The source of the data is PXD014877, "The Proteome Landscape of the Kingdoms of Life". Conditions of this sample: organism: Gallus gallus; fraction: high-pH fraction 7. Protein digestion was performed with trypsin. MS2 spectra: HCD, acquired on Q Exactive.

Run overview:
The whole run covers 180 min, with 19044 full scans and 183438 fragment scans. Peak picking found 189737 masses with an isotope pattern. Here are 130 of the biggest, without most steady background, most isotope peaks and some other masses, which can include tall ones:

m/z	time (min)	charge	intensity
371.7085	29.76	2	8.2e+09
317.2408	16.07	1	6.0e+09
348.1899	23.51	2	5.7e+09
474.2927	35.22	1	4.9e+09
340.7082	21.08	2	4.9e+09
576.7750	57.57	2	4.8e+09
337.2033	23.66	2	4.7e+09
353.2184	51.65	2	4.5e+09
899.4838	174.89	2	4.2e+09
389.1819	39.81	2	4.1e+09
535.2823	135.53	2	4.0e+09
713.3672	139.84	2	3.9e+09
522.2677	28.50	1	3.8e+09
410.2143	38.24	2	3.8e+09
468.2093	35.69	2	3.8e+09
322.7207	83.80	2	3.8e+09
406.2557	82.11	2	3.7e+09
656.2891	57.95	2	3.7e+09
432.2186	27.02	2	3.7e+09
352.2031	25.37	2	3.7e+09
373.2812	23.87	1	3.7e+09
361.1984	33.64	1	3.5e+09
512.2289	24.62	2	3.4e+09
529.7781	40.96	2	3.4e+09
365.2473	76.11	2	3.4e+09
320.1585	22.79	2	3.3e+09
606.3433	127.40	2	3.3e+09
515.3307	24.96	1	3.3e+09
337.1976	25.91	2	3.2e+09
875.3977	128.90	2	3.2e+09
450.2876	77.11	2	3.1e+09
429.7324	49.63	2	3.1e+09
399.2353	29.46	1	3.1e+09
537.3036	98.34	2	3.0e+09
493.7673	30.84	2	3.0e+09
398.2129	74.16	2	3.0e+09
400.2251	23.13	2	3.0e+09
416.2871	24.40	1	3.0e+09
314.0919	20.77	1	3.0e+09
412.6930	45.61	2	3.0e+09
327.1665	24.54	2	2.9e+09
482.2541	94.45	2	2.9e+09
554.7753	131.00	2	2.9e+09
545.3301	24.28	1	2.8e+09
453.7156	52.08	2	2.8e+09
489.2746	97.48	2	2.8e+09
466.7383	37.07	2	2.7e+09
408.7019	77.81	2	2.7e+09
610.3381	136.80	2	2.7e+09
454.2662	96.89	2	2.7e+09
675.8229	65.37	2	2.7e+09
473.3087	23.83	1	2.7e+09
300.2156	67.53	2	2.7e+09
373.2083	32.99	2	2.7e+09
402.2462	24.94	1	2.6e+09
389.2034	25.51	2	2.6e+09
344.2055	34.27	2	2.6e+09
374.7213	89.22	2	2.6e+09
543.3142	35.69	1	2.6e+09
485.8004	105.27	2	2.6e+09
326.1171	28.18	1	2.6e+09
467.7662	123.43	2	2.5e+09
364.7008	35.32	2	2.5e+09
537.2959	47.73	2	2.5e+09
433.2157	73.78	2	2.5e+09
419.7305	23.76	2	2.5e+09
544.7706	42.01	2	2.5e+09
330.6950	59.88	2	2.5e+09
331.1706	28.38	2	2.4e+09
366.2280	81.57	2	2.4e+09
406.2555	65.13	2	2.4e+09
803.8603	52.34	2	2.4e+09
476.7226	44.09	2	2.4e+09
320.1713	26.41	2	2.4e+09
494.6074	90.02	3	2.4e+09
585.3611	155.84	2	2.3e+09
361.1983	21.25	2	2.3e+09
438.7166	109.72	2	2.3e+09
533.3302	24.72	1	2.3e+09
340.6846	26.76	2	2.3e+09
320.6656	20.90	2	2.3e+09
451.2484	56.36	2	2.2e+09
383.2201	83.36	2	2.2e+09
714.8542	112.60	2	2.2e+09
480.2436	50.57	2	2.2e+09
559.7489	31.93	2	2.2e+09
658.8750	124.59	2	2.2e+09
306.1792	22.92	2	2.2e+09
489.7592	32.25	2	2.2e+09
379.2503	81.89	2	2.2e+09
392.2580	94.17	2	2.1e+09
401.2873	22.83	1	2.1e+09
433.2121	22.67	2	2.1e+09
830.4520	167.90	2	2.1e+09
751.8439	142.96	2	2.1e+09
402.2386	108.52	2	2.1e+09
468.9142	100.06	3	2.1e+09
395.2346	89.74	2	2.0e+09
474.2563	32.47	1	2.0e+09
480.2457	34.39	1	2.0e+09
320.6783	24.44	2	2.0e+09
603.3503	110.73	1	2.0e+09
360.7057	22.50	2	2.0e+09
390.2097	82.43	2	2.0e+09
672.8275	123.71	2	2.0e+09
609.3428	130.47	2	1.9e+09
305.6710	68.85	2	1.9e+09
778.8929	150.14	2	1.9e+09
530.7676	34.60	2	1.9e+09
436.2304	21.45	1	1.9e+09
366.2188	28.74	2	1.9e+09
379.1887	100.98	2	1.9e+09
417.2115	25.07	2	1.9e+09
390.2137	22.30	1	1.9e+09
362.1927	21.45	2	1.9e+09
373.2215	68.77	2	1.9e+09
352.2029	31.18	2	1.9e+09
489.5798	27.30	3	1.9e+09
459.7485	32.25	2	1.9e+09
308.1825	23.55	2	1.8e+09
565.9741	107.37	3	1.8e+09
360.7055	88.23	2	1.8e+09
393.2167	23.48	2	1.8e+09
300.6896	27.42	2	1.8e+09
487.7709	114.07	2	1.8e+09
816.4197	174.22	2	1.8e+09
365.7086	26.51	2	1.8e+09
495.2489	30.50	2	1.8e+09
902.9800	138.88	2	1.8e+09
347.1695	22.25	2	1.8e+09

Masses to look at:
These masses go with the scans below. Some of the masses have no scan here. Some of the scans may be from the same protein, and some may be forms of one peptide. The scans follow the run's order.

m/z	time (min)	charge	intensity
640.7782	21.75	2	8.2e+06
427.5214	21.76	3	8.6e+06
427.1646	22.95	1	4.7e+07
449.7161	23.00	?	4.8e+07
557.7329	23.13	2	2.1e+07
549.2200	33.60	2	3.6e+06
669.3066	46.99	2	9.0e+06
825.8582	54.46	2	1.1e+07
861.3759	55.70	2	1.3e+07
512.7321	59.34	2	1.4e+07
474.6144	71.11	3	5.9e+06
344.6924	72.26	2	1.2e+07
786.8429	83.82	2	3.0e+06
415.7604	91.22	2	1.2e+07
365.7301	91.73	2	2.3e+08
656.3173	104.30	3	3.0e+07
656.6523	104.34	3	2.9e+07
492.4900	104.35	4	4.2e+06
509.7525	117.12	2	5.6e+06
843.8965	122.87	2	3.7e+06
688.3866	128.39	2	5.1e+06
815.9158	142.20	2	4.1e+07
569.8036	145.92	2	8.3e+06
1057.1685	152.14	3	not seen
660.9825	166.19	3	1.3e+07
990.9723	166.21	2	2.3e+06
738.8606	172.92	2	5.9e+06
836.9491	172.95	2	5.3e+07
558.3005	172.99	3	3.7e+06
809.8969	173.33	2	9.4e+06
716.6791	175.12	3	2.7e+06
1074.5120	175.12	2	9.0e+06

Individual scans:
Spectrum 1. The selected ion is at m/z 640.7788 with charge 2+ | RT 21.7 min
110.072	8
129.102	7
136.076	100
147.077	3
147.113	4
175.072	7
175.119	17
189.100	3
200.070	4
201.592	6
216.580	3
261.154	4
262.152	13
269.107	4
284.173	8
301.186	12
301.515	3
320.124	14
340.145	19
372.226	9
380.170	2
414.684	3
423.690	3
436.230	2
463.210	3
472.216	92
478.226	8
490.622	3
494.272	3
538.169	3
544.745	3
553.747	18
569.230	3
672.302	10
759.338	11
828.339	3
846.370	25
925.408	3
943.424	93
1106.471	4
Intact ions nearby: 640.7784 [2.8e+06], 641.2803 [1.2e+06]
Proposed sequence: SSYPSSGHSESR - 0.99
Protein: HMG-box containing 4 (HMGXB4, A0A8V0YTE7)
Marked peaks: 110.072 [imm H], 136.076 [imm Y], 147.077 [a2], 175.072 [b2], 175.119 [y1], 262.152 [y2], 320.124 [b3-H2O], 380.170 [y7++], 414.684 [y8-H2O++], 423.690 [y8++], 463.210 [y9-H2O++], 472.216 [y9++], 478.226 [y4], 544.745 [y10-H2O++], 553.747 [y10++], 672.302 [y6], 759.338 [y7], 846.370 [y8], 925.408 [y9-H2O], 943.424 [y9], 1106.471 [y10]

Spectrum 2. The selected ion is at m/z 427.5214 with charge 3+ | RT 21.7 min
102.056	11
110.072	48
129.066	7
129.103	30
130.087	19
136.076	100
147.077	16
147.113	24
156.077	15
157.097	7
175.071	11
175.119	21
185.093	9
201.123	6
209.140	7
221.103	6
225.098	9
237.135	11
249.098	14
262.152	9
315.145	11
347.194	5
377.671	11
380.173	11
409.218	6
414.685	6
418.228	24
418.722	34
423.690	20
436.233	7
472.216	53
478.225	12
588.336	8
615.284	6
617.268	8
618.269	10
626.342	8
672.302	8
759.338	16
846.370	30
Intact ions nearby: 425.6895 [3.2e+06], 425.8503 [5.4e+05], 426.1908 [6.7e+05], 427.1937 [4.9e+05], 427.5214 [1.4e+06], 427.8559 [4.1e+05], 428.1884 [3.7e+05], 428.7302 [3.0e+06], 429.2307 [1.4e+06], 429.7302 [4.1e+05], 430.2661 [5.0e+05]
The same neutral mass as scan 1, in a different charge state and at about the same time. Recurring here: that scan's y2, y4, y6, y7, y7++, y8, y8++ and y9++.
Proposed sequence: SSYPSSGHSESR - 0.99
Protein: HMG-box containing 4 (HMGXB4, A0A8V0YTE7)
Marked peaks: 102.056 [imm E], 110.072 [imm H], 136.076 [imm Y], 147.077 [a2], 157.097 [internal PS-CO], 175.071 [b2], 175.119 [y1], 185.093 [internal PS], 225.098 [internal HS], 262.152 [y2], 315.145 [y9+++], 380.173 [y7++], 414.685 [y8-H2O++], 423.690 [y8++], 472.216 [y9++], 478.225 [y4], 615.284 [y5], 672.302 [y6], 759.338 [y7], 846.370 [y8]

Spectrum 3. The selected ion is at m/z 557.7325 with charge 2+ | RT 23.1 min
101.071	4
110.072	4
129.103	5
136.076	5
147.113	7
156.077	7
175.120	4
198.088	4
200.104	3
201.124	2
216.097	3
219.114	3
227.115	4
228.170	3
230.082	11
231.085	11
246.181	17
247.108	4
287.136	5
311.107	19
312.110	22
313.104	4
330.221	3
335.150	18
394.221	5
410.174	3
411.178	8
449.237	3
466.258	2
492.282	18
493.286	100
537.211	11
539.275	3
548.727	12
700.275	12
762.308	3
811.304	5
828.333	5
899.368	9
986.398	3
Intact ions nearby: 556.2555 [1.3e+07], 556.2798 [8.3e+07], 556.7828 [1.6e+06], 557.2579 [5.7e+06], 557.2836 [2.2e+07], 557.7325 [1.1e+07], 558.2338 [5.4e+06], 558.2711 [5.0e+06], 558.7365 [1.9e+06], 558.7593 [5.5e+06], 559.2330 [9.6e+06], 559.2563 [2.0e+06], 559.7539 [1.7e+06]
Proposed sequence: QSAQYSDC[Carbamidomethyl]R - 0.99
Protein: Katanin p60 ATPase-containing subunit A1 (KATNA1, Q1HGK7)
Marked peaks: 101.071 [a1], 136.076 [imm Y], 175.120 [y1], 198.088 [b2-H2O], 216.097 [b2], 287.136 [b3], 335.150 [y2], 537.211 [y4], 548.727 [precursor-H2O++], 700.275 [y5], 762.308 [b7-H2O], 811.304 [y6-NH3], 828.333 [y6], 899.368 [y7], 986.398 [y8]

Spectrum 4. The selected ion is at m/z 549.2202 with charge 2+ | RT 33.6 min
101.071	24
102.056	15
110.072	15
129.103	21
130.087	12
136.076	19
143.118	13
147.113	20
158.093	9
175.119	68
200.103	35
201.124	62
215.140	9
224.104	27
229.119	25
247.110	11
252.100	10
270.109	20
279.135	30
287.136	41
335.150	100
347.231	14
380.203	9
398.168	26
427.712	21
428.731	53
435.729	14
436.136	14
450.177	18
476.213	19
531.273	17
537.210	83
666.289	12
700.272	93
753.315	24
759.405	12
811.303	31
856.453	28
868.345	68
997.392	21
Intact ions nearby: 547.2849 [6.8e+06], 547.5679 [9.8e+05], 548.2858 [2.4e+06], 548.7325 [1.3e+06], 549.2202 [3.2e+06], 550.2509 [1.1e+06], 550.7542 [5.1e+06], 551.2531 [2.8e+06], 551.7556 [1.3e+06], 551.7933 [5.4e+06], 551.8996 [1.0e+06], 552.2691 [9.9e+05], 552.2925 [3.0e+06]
Relative to scan 3, this peptide measures about 17.02 Da lighter. Shared peaks include that scan's y1, y2, y4 and y5. Moved by the same mass: scan 3's b3 to 270.109.
Proposed sequence: [Gln->pyro-Glu]-QSAQYSDC[Carbamidomethyl]R - 0.99
Protein: Katanin p60 ATPase-containing subunit A1 (KATNA1, Q1HGK7)
Marked peaks: 101.071 [imm Q], 136.076 [imm Y], 158.093 [y1-NH3], 175.119 [y1], 200.103 [internal AQ], 252.100 [b3-H2O], 270.109 [b3], 287.136 [internal SAQ], 335.150 [y2], 398.168 [b4], 450.177 [y3], 537.210 [y4], 700.272 [y5], 811.303 [y6-NH3]

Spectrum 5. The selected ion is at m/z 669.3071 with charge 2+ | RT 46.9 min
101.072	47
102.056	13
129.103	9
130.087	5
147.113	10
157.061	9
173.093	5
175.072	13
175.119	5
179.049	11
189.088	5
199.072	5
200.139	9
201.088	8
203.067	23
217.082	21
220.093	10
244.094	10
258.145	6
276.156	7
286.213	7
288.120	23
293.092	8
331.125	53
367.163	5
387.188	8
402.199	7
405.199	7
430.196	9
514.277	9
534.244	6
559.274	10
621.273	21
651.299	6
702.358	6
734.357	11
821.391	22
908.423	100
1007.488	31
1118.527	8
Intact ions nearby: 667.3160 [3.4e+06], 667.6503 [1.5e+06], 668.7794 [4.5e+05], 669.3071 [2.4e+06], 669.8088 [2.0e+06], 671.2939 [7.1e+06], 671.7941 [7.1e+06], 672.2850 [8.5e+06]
Proposed sequence: SDQVSSLSEEEK - 0.99
Protein: Adaptor related protein complex 4 subunit epsilon 1 (AP4E1, A0A8V0ZP15)
Marked peaks: 101.072 [imm Q], 102.056 [imm E], 129.103 [y1-H2O], 130.087 [y1-NH3], 147.113 [y1], 175.072 [a2], 189.088 [internal SE-CO], 199.072 [internal SE-H2O], 203.067 [b2], 217.082 [internal SE], 244.094 [internal DQ], 258.145 [y2-H2O], 276.156 [y2], 331.125 [b3], 387.188 [y3-H2O], 402.199 [a4], 405.199 [y3], 430.196 [b4], 534.244 [y4], 559.274 [y10-H2O++], 621.273 [y5], 734.357 [y6], 821.391 [y7], 908.423 [y8], 1007.488 [y9], 1118.527 [y10-NH3]

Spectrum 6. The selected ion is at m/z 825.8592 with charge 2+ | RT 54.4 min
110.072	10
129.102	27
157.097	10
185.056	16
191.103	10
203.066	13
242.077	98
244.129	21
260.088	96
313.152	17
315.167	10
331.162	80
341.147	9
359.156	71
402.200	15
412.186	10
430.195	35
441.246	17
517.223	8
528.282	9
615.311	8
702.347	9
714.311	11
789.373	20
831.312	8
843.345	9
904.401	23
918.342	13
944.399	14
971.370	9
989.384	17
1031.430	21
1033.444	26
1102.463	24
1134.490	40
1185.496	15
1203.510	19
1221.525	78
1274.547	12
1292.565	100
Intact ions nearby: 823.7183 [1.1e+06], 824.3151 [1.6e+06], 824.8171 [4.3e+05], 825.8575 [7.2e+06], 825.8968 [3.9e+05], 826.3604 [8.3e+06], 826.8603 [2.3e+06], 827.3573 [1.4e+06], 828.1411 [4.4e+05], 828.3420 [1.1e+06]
Proposed sequence: DSGVASTEDSSSSHITA - 0.99
Protein: Gephyrin (GPHN, Q9PW38)
Marked peaks: 110.072 [imm H], 129.102 [internal GV-CO], 157.097 [internal GV], 185.056 [b2-H2O], 191.103 [y2], 203.066 [b2], 242.077 [b3-H2O], 244.129 [internal SGV], 260.088 [b3], 315.167 [internal SGVA], 331.162 [a4], 341.147 [b4-H2O], 359.156 [b4], 402.200 [a5], 412.186 [b5-H2O], 430.195 [b5], 441.246 [y4], 517.223 [b6], 528.282 [y5], 615.311 [y6], 702.347 [y7], 789.373 [y8], 904.401 [y9], 1033.444 [y10], 1134.490 [y11], 1203.510 [y12-H2O], 1221.525 [y12], 1274.547 [y13-H2O], 1292.565 [y13]

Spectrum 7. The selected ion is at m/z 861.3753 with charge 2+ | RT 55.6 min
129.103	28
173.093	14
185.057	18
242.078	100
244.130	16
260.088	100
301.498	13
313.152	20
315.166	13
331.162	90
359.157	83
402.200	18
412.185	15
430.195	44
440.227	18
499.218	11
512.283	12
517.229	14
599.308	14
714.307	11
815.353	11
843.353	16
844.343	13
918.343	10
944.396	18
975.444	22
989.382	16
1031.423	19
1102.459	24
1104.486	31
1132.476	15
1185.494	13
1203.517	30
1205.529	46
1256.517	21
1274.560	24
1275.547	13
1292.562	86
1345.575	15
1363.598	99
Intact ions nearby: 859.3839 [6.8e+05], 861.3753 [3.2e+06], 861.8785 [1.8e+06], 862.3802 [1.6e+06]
Against scan 6, this peptide measures about 71.03 Da heavier. The peaks in common include that scan's b3, b4, b5 and b6. Moved by the same mass: scan 6's y4 to 512.283 (y5 here), y5 to 599.308 (y6 here), y9 to 975.444 (y10 here), y10 to 1104.486 (y11 here), y11 to 1205.529 (y12 here).
Proposed sequence: DSGVASTEDSSSSHITAA - 0.90
Protein: Gephyrin (GPHN, Q9PW38)
Marked peaks: 173.093 [internal TA], 185.057 [b2-H2O], 242.078 [b3-H2O], 244.130 [y3-H2O], 260.088 [b3], 315.166 [internal SGVA], 331.162 [a4], 359.157 [b4], 402.200 [a5], 412.185 [b5-H2O], 430.195 [b5], 499.218 [b6-H2O], 512.283 [y5], 517.229 [b6], 599.308 [y6], 844.343 [b9-H2O], 975.444 [y10], 1104.486 [y11], 1205.529 [y12], 1274.560 [y13-H2O], 1292.562 [y13], 1345.575 [y14-H2O], 1363.598 [y14]

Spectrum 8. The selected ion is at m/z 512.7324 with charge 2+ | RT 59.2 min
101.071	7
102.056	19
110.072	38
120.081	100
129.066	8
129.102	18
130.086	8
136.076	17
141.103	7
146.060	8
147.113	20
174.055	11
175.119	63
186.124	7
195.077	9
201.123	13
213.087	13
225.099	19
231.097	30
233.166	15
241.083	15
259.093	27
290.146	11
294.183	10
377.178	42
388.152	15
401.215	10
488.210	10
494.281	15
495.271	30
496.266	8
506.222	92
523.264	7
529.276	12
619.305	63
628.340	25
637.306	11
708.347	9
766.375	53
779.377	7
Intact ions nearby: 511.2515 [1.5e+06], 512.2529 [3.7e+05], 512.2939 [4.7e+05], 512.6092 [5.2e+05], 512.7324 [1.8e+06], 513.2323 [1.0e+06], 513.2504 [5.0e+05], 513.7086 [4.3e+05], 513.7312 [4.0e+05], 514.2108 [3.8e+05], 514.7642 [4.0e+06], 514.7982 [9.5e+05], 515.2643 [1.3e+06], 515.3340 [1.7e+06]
Proposed sequence: EEFLESDR - 0.99
Protein: HMG-box containing 4 (HMGXB4, A0A8V0YTE7)
Marked peaks: 102.056 [a1], 120.081 [imm F], 175.119 [y1], 231.097 [a2], 241.083 [b2-H2O], 259.093 [b2], 290.146 [y2], 377.178 [y3], 388.152 [b3-H2O], 488.210 [y4-H2O], 506.222 [y4], 619.305 [y5], 766.375 [y6]

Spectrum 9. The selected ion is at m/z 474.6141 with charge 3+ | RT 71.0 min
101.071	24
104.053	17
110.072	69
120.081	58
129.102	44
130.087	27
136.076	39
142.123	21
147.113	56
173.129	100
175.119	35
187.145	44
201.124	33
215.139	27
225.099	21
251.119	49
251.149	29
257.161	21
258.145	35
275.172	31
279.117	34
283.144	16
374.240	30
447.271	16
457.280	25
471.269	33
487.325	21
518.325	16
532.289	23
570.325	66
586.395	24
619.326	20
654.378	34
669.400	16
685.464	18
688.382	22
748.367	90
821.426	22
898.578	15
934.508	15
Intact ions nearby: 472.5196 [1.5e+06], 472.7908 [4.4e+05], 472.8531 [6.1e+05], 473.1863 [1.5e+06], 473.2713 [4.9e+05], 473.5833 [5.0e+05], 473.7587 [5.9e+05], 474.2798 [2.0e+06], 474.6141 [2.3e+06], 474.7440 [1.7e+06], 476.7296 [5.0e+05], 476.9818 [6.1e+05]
Proposed sequence: ITNGHNVVVIVQK via the M+1 peak - 0.99
Protein: Adaptor related protein complex 4 subunit epsilon 1 (AP4E1, A0A8V0ZP15)
Marked peaks: 101.071 [imm Q], 110.072 [imm H], 129.102 [y1-H2O], 130.087 [y1-NH3], 147.113 [y1], 187.145 [a2], 215.139 [b2], 257.161 [y2-H2O], 258.145 [y2-NH3], 275.172 [y2], 374.240 [y3], 487.325 [y4], 518.325 [y9++], 586.395 [y5], 654.378 [y12++], 685.464 [y6], 898.578 [y8], 934.508 [b9]

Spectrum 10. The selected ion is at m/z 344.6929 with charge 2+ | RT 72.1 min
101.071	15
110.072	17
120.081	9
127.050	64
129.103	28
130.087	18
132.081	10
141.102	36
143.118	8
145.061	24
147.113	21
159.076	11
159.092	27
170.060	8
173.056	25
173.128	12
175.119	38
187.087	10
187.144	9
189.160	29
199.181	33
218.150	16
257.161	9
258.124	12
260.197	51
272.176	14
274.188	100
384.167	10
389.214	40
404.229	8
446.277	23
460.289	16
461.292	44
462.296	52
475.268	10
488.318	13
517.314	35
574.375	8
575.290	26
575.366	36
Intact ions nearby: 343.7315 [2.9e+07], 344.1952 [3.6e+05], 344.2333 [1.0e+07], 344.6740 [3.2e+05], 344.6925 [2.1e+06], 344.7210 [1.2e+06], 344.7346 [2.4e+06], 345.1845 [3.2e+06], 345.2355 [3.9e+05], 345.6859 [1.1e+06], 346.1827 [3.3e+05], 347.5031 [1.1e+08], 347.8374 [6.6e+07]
Proposed sequence: unidentified

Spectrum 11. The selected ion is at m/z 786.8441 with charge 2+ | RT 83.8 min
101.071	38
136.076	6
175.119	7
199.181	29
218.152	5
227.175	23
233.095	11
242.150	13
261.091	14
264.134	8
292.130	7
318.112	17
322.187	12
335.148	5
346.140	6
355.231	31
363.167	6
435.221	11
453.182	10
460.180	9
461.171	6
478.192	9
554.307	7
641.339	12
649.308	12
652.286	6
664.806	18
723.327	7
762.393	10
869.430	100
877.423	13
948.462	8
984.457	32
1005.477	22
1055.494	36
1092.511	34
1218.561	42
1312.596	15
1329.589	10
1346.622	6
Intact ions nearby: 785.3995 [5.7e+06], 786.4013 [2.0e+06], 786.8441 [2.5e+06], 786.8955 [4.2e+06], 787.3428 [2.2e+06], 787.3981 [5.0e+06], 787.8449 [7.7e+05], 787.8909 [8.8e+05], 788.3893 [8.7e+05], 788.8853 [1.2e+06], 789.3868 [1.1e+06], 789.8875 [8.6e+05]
Proposed sequence: MEGYSGADITNVC[Carbamidomethyl]R - 0.99
Protein: Katanin p60 ATPase-containing subunit A1 (KATNA1, Q1HGK7)
Marked peaks: 136.076 [imm Y], 175.119 [y1], 233.095 [a2], 261.091 [b2], 318.112 [b3], 335.148 [y2], 649.308 [y5], 762.393 [y6], 877.423 [y7], 948.462 [y8], 1005.477 [y9], 1092.511 [y10], 1312.596 [y12]

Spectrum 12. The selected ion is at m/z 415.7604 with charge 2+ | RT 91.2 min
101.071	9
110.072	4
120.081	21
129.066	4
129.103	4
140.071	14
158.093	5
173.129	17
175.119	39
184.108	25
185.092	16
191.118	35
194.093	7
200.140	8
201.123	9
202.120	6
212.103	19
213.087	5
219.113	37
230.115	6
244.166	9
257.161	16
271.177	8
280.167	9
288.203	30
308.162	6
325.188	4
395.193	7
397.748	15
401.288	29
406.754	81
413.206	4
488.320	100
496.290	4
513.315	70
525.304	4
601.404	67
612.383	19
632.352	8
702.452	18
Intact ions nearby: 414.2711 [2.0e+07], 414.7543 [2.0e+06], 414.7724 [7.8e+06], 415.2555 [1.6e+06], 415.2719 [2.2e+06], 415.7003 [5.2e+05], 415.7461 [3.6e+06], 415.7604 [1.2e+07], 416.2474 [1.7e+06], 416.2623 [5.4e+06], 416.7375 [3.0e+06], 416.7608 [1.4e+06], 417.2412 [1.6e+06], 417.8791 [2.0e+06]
Proposed sequence: unassigned

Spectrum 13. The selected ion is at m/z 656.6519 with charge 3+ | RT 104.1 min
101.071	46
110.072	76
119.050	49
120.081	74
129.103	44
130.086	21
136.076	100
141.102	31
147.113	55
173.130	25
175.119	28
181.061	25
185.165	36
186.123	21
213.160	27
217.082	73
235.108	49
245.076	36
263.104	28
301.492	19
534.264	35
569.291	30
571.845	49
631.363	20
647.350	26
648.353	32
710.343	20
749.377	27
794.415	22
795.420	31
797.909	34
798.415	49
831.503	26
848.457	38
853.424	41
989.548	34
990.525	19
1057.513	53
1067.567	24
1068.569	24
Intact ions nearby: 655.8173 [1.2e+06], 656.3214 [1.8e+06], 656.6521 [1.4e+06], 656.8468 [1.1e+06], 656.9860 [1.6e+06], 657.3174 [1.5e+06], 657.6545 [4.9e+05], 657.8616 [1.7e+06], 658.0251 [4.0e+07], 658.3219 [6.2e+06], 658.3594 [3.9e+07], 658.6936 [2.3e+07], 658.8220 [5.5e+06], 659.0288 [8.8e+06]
Proposed sequence: DEQGSFHVGHELHSFLK via the M+1 peak - 0.90
Protein: HMG-box containing 4 (HMGXB4, A0A8V0YTE7)
Marked peaks: 101.071 [imm Q], 110.072 [imm H], 120.081 [imm F], 129.103 [y1-H2O], 130.086 [y1-NH3], 147.113 [y1], 217.082 [a2], 245.076 [b2], 631.363 [y5], 797.909 [y14++], 798.415 [y14++ iso1], 853.424 [y15-NH3++], 1067.567 [y9], 1068.569 [y9 iso1]

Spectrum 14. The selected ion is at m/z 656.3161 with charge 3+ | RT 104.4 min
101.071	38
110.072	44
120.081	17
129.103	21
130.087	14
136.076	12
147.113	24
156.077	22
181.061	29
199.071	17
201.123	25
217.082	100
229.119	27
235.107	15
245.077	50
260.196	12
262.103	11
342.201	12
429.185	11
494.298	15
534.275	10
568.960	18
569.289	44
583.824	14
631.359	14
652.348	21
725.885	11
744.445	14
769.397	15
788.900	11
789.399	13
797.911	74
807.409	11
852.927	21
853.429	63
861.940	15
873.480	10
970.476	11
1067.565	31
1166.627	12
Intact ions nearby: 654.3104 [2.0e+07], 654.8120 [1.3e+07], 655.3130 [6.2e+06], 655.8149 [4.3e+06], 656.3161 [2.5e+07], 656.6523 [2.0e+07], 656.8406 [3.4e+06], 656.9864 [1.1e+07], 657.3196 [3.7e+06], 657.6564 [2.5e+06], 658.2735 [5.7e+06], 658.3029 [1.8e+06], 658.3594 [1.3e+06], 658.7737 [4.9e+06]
Proposed sequence: DEQGSFHVGHELHSFLK - 0.99
Protein: HMG-box containing 4 (HMGXB4, A0A8V0YTE7)
Marked peaks: 101.071 [imm Q], 110.072 [imm H], 120.081 [imm F], 129.103 [y1-H2O], 130.087 [y1-NH3], 147.113 [y1], 217.082 [a2], 235.107 [internal SF], 245.077 [b2], 260.196 [y2], 494.298 [y4], 583.824 [y10++], 631.359 [y5], 652.348 [y11++], 725.885 [y12++], 744.445 [y6], 769.397 [y13++], 788.900 [y14-H2O++], 789.399 [y14-NH3++], 797.911 [y14++], 852.927 [y15-H2O++], 853.429 [y15-NH3++], 861.940 [y15++], 873.480 [y7], 1067.565 [y9], 1166.627 [y10]

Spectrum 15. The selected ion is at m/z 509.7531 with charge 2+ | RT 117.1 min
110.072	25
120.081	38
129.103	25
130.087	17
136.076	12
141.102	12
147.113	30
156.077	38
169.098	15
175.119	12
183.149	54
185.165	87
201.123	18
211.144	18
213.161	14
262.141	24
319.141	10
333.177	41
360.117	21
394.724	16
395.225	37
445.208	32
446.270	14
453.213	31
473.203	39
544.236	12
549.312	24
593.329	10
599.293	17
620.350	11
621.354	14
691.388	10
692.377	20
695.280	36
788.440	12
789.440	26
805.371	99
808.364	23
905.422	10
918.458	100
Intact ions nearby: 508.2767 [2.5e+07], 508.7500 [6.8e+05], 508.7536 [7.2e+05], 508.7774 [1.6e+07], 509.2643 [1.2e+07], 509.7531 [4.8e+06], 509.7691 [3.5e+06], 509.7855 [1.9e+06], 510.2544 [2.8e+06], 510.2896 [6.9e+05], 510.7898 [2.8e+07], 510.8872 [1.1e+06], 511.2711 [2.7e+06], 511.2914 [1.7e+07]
Proposed sequence: LPIDFNYH - 0.95
Protein: Adaptor related protein complex 4 subunit epsilon 1 (AP4E1, A0A8V0ZP15)
Marked peaks: 110.072 [imm H], 120.081 [imm F], 136.076 [imm Y], 156.077 [y1], 183.149 [a2], 211.144 [b2], 319.141 [y2], 453.213 [y7++], 695.280 [y5], 808.364 [y6], 905.422 [y7]

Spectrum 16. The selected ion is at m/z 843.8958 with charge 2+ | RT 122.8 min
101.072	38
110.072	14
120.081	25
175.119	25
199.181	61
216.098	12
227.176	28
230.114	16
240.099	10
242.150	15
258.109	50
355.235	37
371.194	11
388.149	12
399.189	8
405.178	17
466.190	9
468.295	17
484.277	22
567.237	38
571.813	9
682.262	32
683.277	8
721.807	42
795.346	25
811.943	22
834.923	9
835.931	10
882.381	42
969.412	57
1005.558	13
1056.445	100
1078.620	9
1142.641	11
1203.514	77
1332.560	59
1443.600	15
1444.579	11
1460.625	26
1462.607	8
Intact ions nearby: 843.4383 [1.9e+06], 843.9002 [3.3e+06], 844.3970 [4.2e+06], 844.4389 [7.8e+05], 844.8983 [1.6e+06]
Proposed sequence: LIQEFSSSLDTC[Carbamidomethyl]MR - 0.99
Protein: Adaptor related protein complex 4 subunit epsilon 1 (AP4E1, A0A8V0ZP15)
Marked peaks: 101.072 [imm Q], 120.081 [imm F], 175.119 [y1], 199.181 [a2], 227.176 [b2], 230.114 [internal QE-CO], 240.099 [internal QE-H2O], 242.150 [internal IQ], 258.109 [internal QE], 355.235 [b3], 371.194 [internal IQE], 405.178 [internal QEF], 466.190 [y3], 484.277 [b4], 567.237 [y4], 682.262 [y5], 721.807 [y12-H2O++], 795.346 [y6], 882.381 [y7], 969.412 [y8], 1056.445 [y9], 1203.514 [y10], 1332.560 [y11], 1443.600 [y12-NH3], 1460.625 [y12]

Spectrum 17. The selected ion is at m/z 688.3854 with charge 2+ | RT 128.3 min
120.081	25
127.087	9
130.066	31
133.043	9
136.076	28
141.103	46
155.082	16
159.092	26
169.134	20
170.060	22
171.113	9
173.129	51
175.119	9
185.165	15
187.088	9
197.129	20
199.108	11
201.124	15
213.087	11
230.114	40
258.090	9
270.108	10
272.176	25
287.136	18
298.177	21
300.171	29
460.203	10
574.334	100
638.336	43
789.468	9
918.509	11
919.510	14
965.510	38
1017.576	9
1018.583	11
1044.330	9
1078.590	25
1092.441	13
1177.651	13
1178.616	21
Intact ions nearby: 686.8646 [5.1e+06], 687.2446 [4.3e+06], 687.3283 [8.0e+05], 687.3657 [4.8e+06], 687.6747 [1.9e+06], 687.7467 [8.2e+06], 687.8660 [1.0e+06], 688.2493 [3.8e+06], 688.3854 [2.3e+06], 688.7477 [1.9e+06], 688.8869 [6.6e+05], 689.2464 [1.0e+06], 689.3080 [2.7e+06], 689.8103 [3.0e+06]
Proposed sequence: TPVLGTEIINYR - 0.65
Protein: Gephyrin (GPHN, Q9PW38), if the peptide is right
Marked peaks: 136.076 [imm Y], 171.113 [a2], 175.119 [y1], 199.108 [b2], 298.177 [b3], 965.510 [y8], 1078.590 [y9], 1177.651 [y10]

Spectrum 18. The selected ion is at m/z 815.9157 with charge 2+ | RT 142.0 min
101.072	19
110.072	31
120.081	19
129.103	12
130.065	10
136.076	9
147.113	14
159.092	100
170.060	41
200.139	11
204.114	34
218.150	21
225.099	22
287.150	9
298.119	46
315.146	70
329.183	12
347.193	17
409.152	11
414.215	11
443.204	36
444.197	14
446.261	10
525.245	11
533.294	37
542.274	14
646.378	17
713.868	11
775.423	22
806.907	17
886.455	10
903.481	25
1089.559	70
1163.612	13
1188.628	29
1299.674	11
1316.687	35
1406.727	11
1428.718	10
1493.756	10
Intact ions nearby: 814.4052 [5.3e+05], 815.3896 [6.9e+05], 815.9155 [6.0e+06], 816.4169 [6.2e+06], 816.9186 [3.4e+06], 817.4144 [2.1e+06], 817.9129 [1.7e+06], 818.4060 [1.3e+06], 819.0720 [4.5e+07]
Proposed sequence: WQQVWQEISVEAK - 0.99
Protein: Katanin p60 ATPase-containing subunit A1 (KATNA1, Q1HGK7)
Marked peaks: 101.072 [imm Q], 129.103 [y1-H2O], 147.113 [y1], 159.092 [imm W], 200.139 [y2-H2O], 218.150 [y2], 287.150 [a2], 298.119 [b2-NH3], 315.146 [b2], 329.183 [y3-H2O], 347.193 [y3], 414.215 [internal QVW], 443.204 [b3], 446.261 [y4], 525.245 [b4-NH3], 533.294 [y5], 542.274 [b4], 646.378 [y6], 713.868 [y12-H2O++], 775.423 [y7], 806.907 [precursor-H2O++], 886.455 [y8-NH3], 903.481 [y8], 1089.559 [y9], 1188.628 [y10], 1316.687 [y11]

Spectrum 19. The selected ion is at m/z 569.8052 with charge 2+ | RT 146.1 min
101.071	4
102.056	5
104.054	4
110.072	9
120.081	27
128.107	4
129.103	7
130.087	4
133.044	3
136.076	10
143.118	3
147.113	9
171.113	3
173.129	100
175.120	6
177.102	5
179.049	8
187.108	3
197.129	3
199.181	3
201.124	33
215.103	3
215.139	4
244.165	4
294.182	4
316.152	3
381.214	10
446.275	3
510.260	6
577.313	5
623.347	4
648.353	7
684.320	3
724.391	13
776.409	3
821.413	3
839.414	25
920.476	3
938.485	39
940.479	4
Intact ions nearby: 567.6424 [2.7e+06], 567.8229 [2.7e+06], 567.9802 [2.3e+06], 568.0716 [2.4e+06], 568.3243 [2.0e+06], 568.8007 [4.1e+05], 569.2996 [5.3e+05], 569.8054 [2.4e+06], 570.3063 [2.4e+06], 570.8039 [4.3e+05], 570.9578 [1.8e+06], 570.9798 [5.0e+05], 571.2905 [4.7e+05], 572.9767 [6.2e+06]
Proposed sequence: SIVDTLESFK - 0.99
Protein: a variant or close relative of Katanin p60 ATPase-containing subunit A1 (KATNA1, Q1HGK7)
Marked peaks: 102.056 [imm E], 120.081 [imm F], 129.103 [y1-H2O], 130.087 [y1-NH3], 147.113 [y1], 173.129 [a2], 187.108 [internal VD-CO], 197.129 [internal TL-H2O], 201.124 [b2], 215.103 [internal VD], 215.139 [internal TL], 294.182 [y2], 316.152 [internal VDT], 381.214 [y3], 510.260 [y4], 623.347 [y5], 724.391 [y6], 821.413 [y7-H2O], 839.414 [y7], 920.476 [y8-H2O], 938.485 [y8]

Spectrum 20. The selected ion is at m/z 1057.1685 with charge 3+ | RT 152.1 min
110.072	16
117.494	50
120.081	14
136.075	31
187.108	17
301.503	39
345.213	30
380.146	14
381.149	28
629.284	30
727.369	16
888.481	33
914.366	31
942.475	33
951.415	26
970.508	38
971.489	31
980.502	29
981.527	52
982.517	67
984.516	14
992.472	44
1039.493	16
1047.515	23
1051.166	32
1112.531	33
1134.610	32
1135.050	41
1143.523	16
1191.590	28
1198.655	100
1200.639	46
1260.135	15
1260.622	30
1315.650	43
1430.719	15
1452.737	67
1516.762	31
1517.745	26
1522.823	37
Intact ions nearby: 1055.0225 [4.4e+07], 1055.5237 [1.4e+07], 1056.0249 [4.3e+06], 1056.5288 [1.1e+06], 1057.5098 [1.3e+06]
Proposed sequence: EQHFQILESPAC[Carbamidomethyl]Q[Deamidated]FPVIEAQSVGHC[Carbamidomethyl]QK via the M+1 peak - 0.35; or EQHFQILESPAC[Carbamidomethyl]QFPVIEAQSVGHC[Carbamidomethyl]QK via the M+2 peak - 0.15
The extra dalton could be deamidation or an isotope peak.
Protein: Adaptor related protein complex 4 subunit epsilon 1 (AP4E1, A0A8V0ZP15), if the peptide is right
Marked peaks (first sequence): 110.072 [imm H], 120.081 [imm F], 629.284 [y5], 1051.166 [precursor-NH3+++], 1112.531 [b9], 1143.523 [y10], 1191.590 [b10-H2O], 1452.737 [y13]

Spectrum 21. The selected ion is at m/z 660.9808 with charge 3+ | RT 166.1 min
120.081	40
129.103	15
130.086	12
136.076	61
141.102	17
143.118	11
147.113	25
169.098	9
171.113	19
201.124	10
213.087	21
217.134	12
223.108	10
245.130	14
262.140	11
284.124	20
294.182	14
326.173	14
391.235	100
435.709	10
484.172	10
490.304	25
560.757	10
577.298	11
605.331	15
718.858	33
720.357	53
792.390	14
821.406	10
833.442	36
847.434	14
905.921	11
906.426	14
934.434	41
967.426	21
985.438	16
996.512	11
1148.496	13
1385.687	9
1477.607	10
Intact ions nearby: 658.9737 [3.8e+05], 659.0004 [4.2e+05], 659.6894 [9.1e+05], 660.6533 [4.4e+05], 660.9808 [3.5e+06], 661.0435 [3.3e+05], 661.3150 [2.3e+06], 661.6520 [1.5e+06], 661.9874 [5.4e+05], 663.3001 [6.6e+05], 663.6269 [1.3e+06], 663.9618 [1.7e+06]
Proposed sequence: LGSDSHGPFSYLDDVPFK - 0.99
Protein: Ubiquitin-associated protein 1 (UBAP1, E1BSM2)
Marked peaks: 120.081 [imm F], 129.103 [y1-H2O], 130.086 [y1-NH3], 136.076 [imm Y], 143.118 [a2], 147.113 [y1], 171.113 [b2], 217.134 [internal PF-CO], 245.130 [internal PF], 294.182 [y2], 391.235 [y3], 490.304 [y4], 605.331 [y5], 720.357 [y6], 833.442 [y7], 905.921 [y16++], 906.426 [y16++ iso1], 934.434 [y17++], 967.426 [b10-H2O], 985.438 [b10], 996.512 [y8], 1148.496 [b11]

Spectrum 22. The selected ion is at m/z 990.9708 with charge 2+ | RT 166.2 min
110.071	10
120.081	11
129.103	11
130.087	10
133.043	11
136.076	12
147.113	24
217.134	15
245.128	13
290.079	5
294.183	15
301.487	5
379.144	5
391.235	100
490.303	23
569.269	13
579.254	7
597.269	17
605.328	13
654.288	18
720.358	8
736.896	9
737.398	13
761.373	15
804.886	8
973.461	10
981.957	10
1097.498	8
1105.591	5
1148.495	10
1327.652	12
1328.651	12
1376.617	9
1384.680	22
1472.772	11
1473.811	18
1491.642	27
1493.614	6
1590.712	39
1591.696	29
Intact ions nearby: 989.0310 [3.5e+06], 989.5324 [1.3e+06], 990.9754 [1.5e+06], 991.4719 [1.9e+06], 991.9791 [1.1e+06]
The same neutral mass as scan 21, in a different charge state and at about the same time. Shared peaks include scan 21's b11, y1, y2, y3, y4, y5 and y6.
Proposed sequence: LGSDSHGPFSYLDDVPFK - 0.99
Protein: Ubiquitin-associated protein 1 (UBAP1, E1BSM2)
Marked peaks: 110.071 [imm H], 120.081 [imm F], 129.103 [y1-H2O], 130.087 [y1-NH3], 136.076 [imm Y], 147.113 [y1], 217.134 [internal PF-CO], 245.128 [internal PF], 294.183 [y2], 391.235 [y3], 490.303 [y4], 569.269 [a6], 579.254 [b6-H2O], 597.269 [b6], 605.328 [y5], 654.288 [b7], 720.358 [y6], 761.373 [y13++], 804.886 [y14++], 981.957 [precursor-H2O++], 1148.495 [b11], 1327.652 [y11], 1328.651 [y11 iso1], 1376.617 [b13], 1384.680 [y12], 1491.642 [b14], 1590.712 [b15]

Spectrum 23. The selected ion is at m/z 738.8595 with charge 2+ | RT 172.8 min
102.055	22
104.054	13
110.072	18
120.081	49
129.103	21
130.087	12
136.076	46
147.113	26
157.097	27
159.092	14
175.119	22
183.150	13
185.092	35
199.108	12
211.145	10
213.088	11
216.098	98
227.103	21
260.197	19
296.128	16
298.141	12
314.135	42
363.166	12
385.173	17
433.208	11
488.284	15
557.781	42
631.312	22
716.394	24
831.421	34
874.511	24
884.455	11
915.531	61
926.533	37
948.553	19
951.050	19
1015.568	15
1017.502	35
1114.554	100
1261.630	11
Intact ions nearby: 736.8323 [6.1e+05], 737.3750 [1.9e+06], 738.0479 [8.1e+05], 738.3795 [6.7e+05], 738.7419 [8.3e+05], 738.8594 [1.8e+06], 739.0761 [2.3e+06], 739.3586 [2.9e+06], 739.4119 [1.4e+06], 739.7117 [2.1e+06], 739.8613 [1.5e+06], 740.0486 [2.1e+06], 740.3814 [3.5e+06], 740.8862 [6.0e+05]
Proposed sequence: TNFPWDIDEALR - 0.99
Protein: Katanin p60 ATPase-containing subunit A1 (KATNA1, Q1HGK7) (or a close relative)
Marked peaks: 102.055 [imm E], 120.081 [imm F], 159.092 [imm W], 175.119 [y1], 216.098 [b2], 363.166 [b3], 488.284 [y4], 557.781 [y9++], 631.312 [y10++], 716.394 [y6], 831.421 [y7], 1017.502 [y8], 1114.554 [y9], 1261.630 [y10]

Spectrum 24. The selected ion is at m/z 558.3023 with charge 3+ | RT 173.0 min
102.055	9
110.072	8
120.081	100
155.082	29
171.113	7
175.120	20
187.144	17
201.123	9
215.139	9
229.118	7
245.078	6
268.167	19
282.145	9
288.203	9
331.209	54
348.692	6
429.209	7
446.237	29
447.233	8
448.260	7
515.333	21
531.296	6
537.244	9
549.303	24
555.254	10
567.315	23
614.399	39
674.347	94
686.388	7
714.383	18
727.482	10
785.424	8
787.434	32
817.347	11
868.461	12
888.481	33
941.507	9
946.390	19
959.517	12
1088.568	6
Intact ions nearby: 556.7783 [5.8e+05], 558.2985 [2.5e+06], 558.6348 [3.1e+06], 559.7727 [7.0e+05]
Proposed sequence: PGLPTTFATLDIDGVR - 0.99
Protein: Gephyrin (GPHN, Q9PW38)
Marked peaks: 120.081 [imm F], 155.082 [b2], 171.113 [internal GL], 175.120 [y1], 187.144 [internal TL-CO], 201.123 [internal LD-CO], 215.139 [internal TL], 229.118 [internal LD], 268.167 [b3], 331.209 [y3], 429.209 [y4-NH3], 446.237 [y4], 448.260 [b5-H2O], 549.303 [b6-H2O], 567.315 [b6], 674.347 [y6], 686.388 [a7], 714.383 [b7], 785.424 [b8], 787.434 [y7], 868.461 [b9-H2O], 888.481 [y8], 941.507 [y9-H2O], 959.517 [y9], 1088.568 [y10-H2O]

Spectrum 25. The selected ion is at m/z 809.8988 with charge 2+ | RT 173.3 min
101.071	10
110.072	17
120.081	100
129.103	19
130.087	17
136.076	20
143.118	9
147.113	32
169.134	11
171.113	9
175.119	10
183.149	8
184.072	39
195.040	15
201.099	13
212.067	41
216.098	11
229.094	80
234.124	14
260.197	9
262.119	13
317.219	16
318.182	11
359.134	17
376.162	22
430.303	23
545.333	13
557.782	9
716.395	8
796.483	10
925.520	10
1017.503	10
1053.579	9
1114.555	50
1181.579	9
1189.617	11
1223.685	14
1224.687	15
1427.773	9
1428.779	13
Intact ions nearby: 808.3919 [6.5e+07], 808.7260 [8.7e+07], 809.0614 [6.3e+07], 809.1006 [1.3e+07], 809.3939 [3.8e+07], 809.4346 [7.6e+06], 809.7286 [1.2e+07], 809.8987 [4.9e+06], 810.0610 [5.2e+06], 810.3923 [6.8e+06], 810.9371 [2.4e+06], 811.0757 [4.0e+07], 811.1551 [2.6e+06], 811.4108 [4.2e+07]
Compared with scan 23, this peptide measures about 142.08 Da heavier. Shared peaks include that scan's y1, y6, y8, y9 and y9++.
Proposed sequence: AATNFPWDIDEALR - 0.75
Protein: Katanin p60 ATPase-containing subunit A1 (KATNA1, Q1HGK7) (or a close relative), if the peptide is right
Marked peaks: 120.081 [imm F], 175.119 [y1], 557.782 [y9++], 716.395 [y6], 1017.503 [y8], 1114.555 [y9]

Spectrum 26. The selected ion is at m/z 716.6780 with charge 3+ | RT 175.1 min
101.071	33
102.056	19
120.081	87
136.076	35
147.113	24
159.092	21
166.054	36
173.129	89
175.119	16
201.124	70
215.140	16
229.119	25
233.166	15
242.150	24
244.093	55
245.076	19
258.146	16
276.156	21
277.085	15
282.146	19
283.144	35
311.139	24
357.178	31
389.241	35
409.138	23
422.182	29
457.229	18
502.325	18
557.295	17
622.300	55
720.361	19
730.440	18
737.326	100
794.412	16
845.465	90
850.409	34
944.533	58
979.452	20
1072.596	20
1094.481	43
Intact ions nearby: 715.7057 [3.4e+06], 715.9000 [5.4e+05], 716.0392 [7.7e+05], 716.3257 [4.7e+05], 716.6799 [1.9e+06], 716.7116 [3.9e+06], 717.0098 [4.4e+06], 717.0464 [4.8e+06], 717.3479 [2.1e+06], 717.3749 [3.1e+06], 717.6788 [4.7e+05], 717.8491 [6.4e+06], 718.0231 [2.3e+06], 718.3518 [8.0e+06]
Proposed sequence: FYAPTTIFIDEIDSIC[Carbamidomethyl]SR - 0.90
Protein: Katanin p60 ATPase-containing subunit A1 (KATNA1, Q1HGK7) (or a close relative)
Marked peaks: 102.056 [imm E], 120.081 [imm F], 136.076 [imm Y], 175.119 [y1], 283.144 [a2], 311.139 [b2], 422.182 [y3], 622.300 [y5], 737.326 [y6], 794.412 [b7], 850.409 [y7], 979.452 [y8], 1094.481 [y9]

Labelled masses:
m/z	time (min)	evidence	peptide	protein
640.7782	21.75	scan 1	SSYPSSGHSESR	HMGXB4
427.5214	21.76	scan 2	SSYPSSGHSESR	HMGXB4
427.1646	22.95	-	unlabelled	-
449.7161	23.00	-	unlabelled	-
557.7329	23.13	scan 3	QSAQYSDC[Carbamidomethyl]R	KATNA1
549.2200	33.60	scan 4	[Gln->pyro-Glu]-QSAQYSDC[Carbamidomethyl]R	KATNA1
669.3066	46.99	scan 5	SDQVSSLSEEEK	AP4E1
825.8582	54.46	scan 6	DSGVASTEDSSSSHITA	GPHN
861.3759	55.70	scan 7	DSGVASTEDSSSSHITAA	GPHN
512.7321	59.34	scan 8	EEFLESDR	HMGXB4
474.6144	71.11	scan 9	ITNGHNVVVIVQK via the M+1 peak	AP4E1
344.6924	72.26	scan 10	unlabelled	-
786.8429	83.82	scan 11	MEGYSGADITNVC[Carbamidomethyl]R	KATNA1
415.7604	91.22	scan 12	unlabelled	-
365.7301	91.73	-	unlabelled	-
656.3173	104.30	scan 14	DEQGSFHVGHELHSFLK	HMGXB4
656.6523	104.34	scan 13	DEQGSFHVGHELHSFLK via the M+1 peak	HMGXB4
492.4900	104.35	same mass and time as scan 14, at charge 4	DEQGSFHVGHELHSFLK	HMGXB4
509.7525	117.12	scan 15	LPIDFNYH	AP4E1
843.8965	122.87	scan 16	LIQEFSSSLDTC[Carbamidomethyl]MR	AP4E1
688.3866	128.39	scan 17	TPVLGTEIINYR (uncertain)	GPHN, if the peptide is right
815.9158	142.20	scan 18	WQQVWQEISVEAK	KATNA1
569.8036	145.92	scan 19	SIVDTLESFK	a variant or close relative of KATNA1
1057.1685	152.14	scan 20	EQHFQILESPAC[Carbamidomethyl]Q[Deamidated]FPVIEAQSVGHC[Carbamidomethyl]QK via the M+1 peak (only a guess)	AP4E1, if the peptide is right
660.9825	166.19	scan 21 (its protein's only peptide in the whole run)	LGSDSHGPFSYLDDVPFK	UBAP1 (rests on one peptide)
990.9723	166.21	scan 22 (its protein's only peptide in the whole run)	LGSDSHGPFSYLDDVPFK	UBAP1 (rests on one peptide)
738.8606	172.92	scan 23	TNFPWDIDEALR	KATNA1 (or a close relative)
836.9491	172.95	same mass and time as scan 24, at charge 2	PGLPTTFATLDIDGVR	GPHN
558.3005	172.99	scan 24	PGLPTTFATLDIDGVR	GPHN
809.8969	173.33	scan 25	AATNFPWDIDEALR (uncertain)	KATNA1 (or a close relative), if the peptide is right
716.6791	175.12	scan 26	FYAPTTIFIDEIDSIC[Carbamidomethyl]SR	KATNA1 (or a close relative)
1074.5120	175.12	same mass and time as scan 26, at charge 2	FYAPTTIFIDEIDSIC[Carbamidomethyl]SR	KATNA1 (or a close relative)

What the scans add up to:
- Scans 1, 2, 8, 13 and 14: 3 peptides of HMG-box containing 4 (HMGXB4, A0A8V0YTE7). These scans cover residues 46-53, 156-167 and 244-260 of its 707 residues.
- Scans 3, 4, 11, 18, 19, 23 and 26: 6 peptides of Katanin p60 ATPase-containing subunit A1 (KATNA1, Q1HGK7) or of its close relatives. Scan 25 may belong here too.
- Scans 5, 9, 15 and 16: 4 peptides of Adaptor related protein complex 4 subunit epsilon 1 (AP4E1, A0A8V0ZP15). These scans cover residues 263-270, 404-416, 578-591 and 758-769 of its 1144 residues. Scan 20 may belong here too.
- Scans 6, 7 and 24: 3 peptides of Gephyrin (GPHN, Q9PW38). These scans cover residues 221-238 and 603-618 of its 736 residues. Scan 17 may belong here too.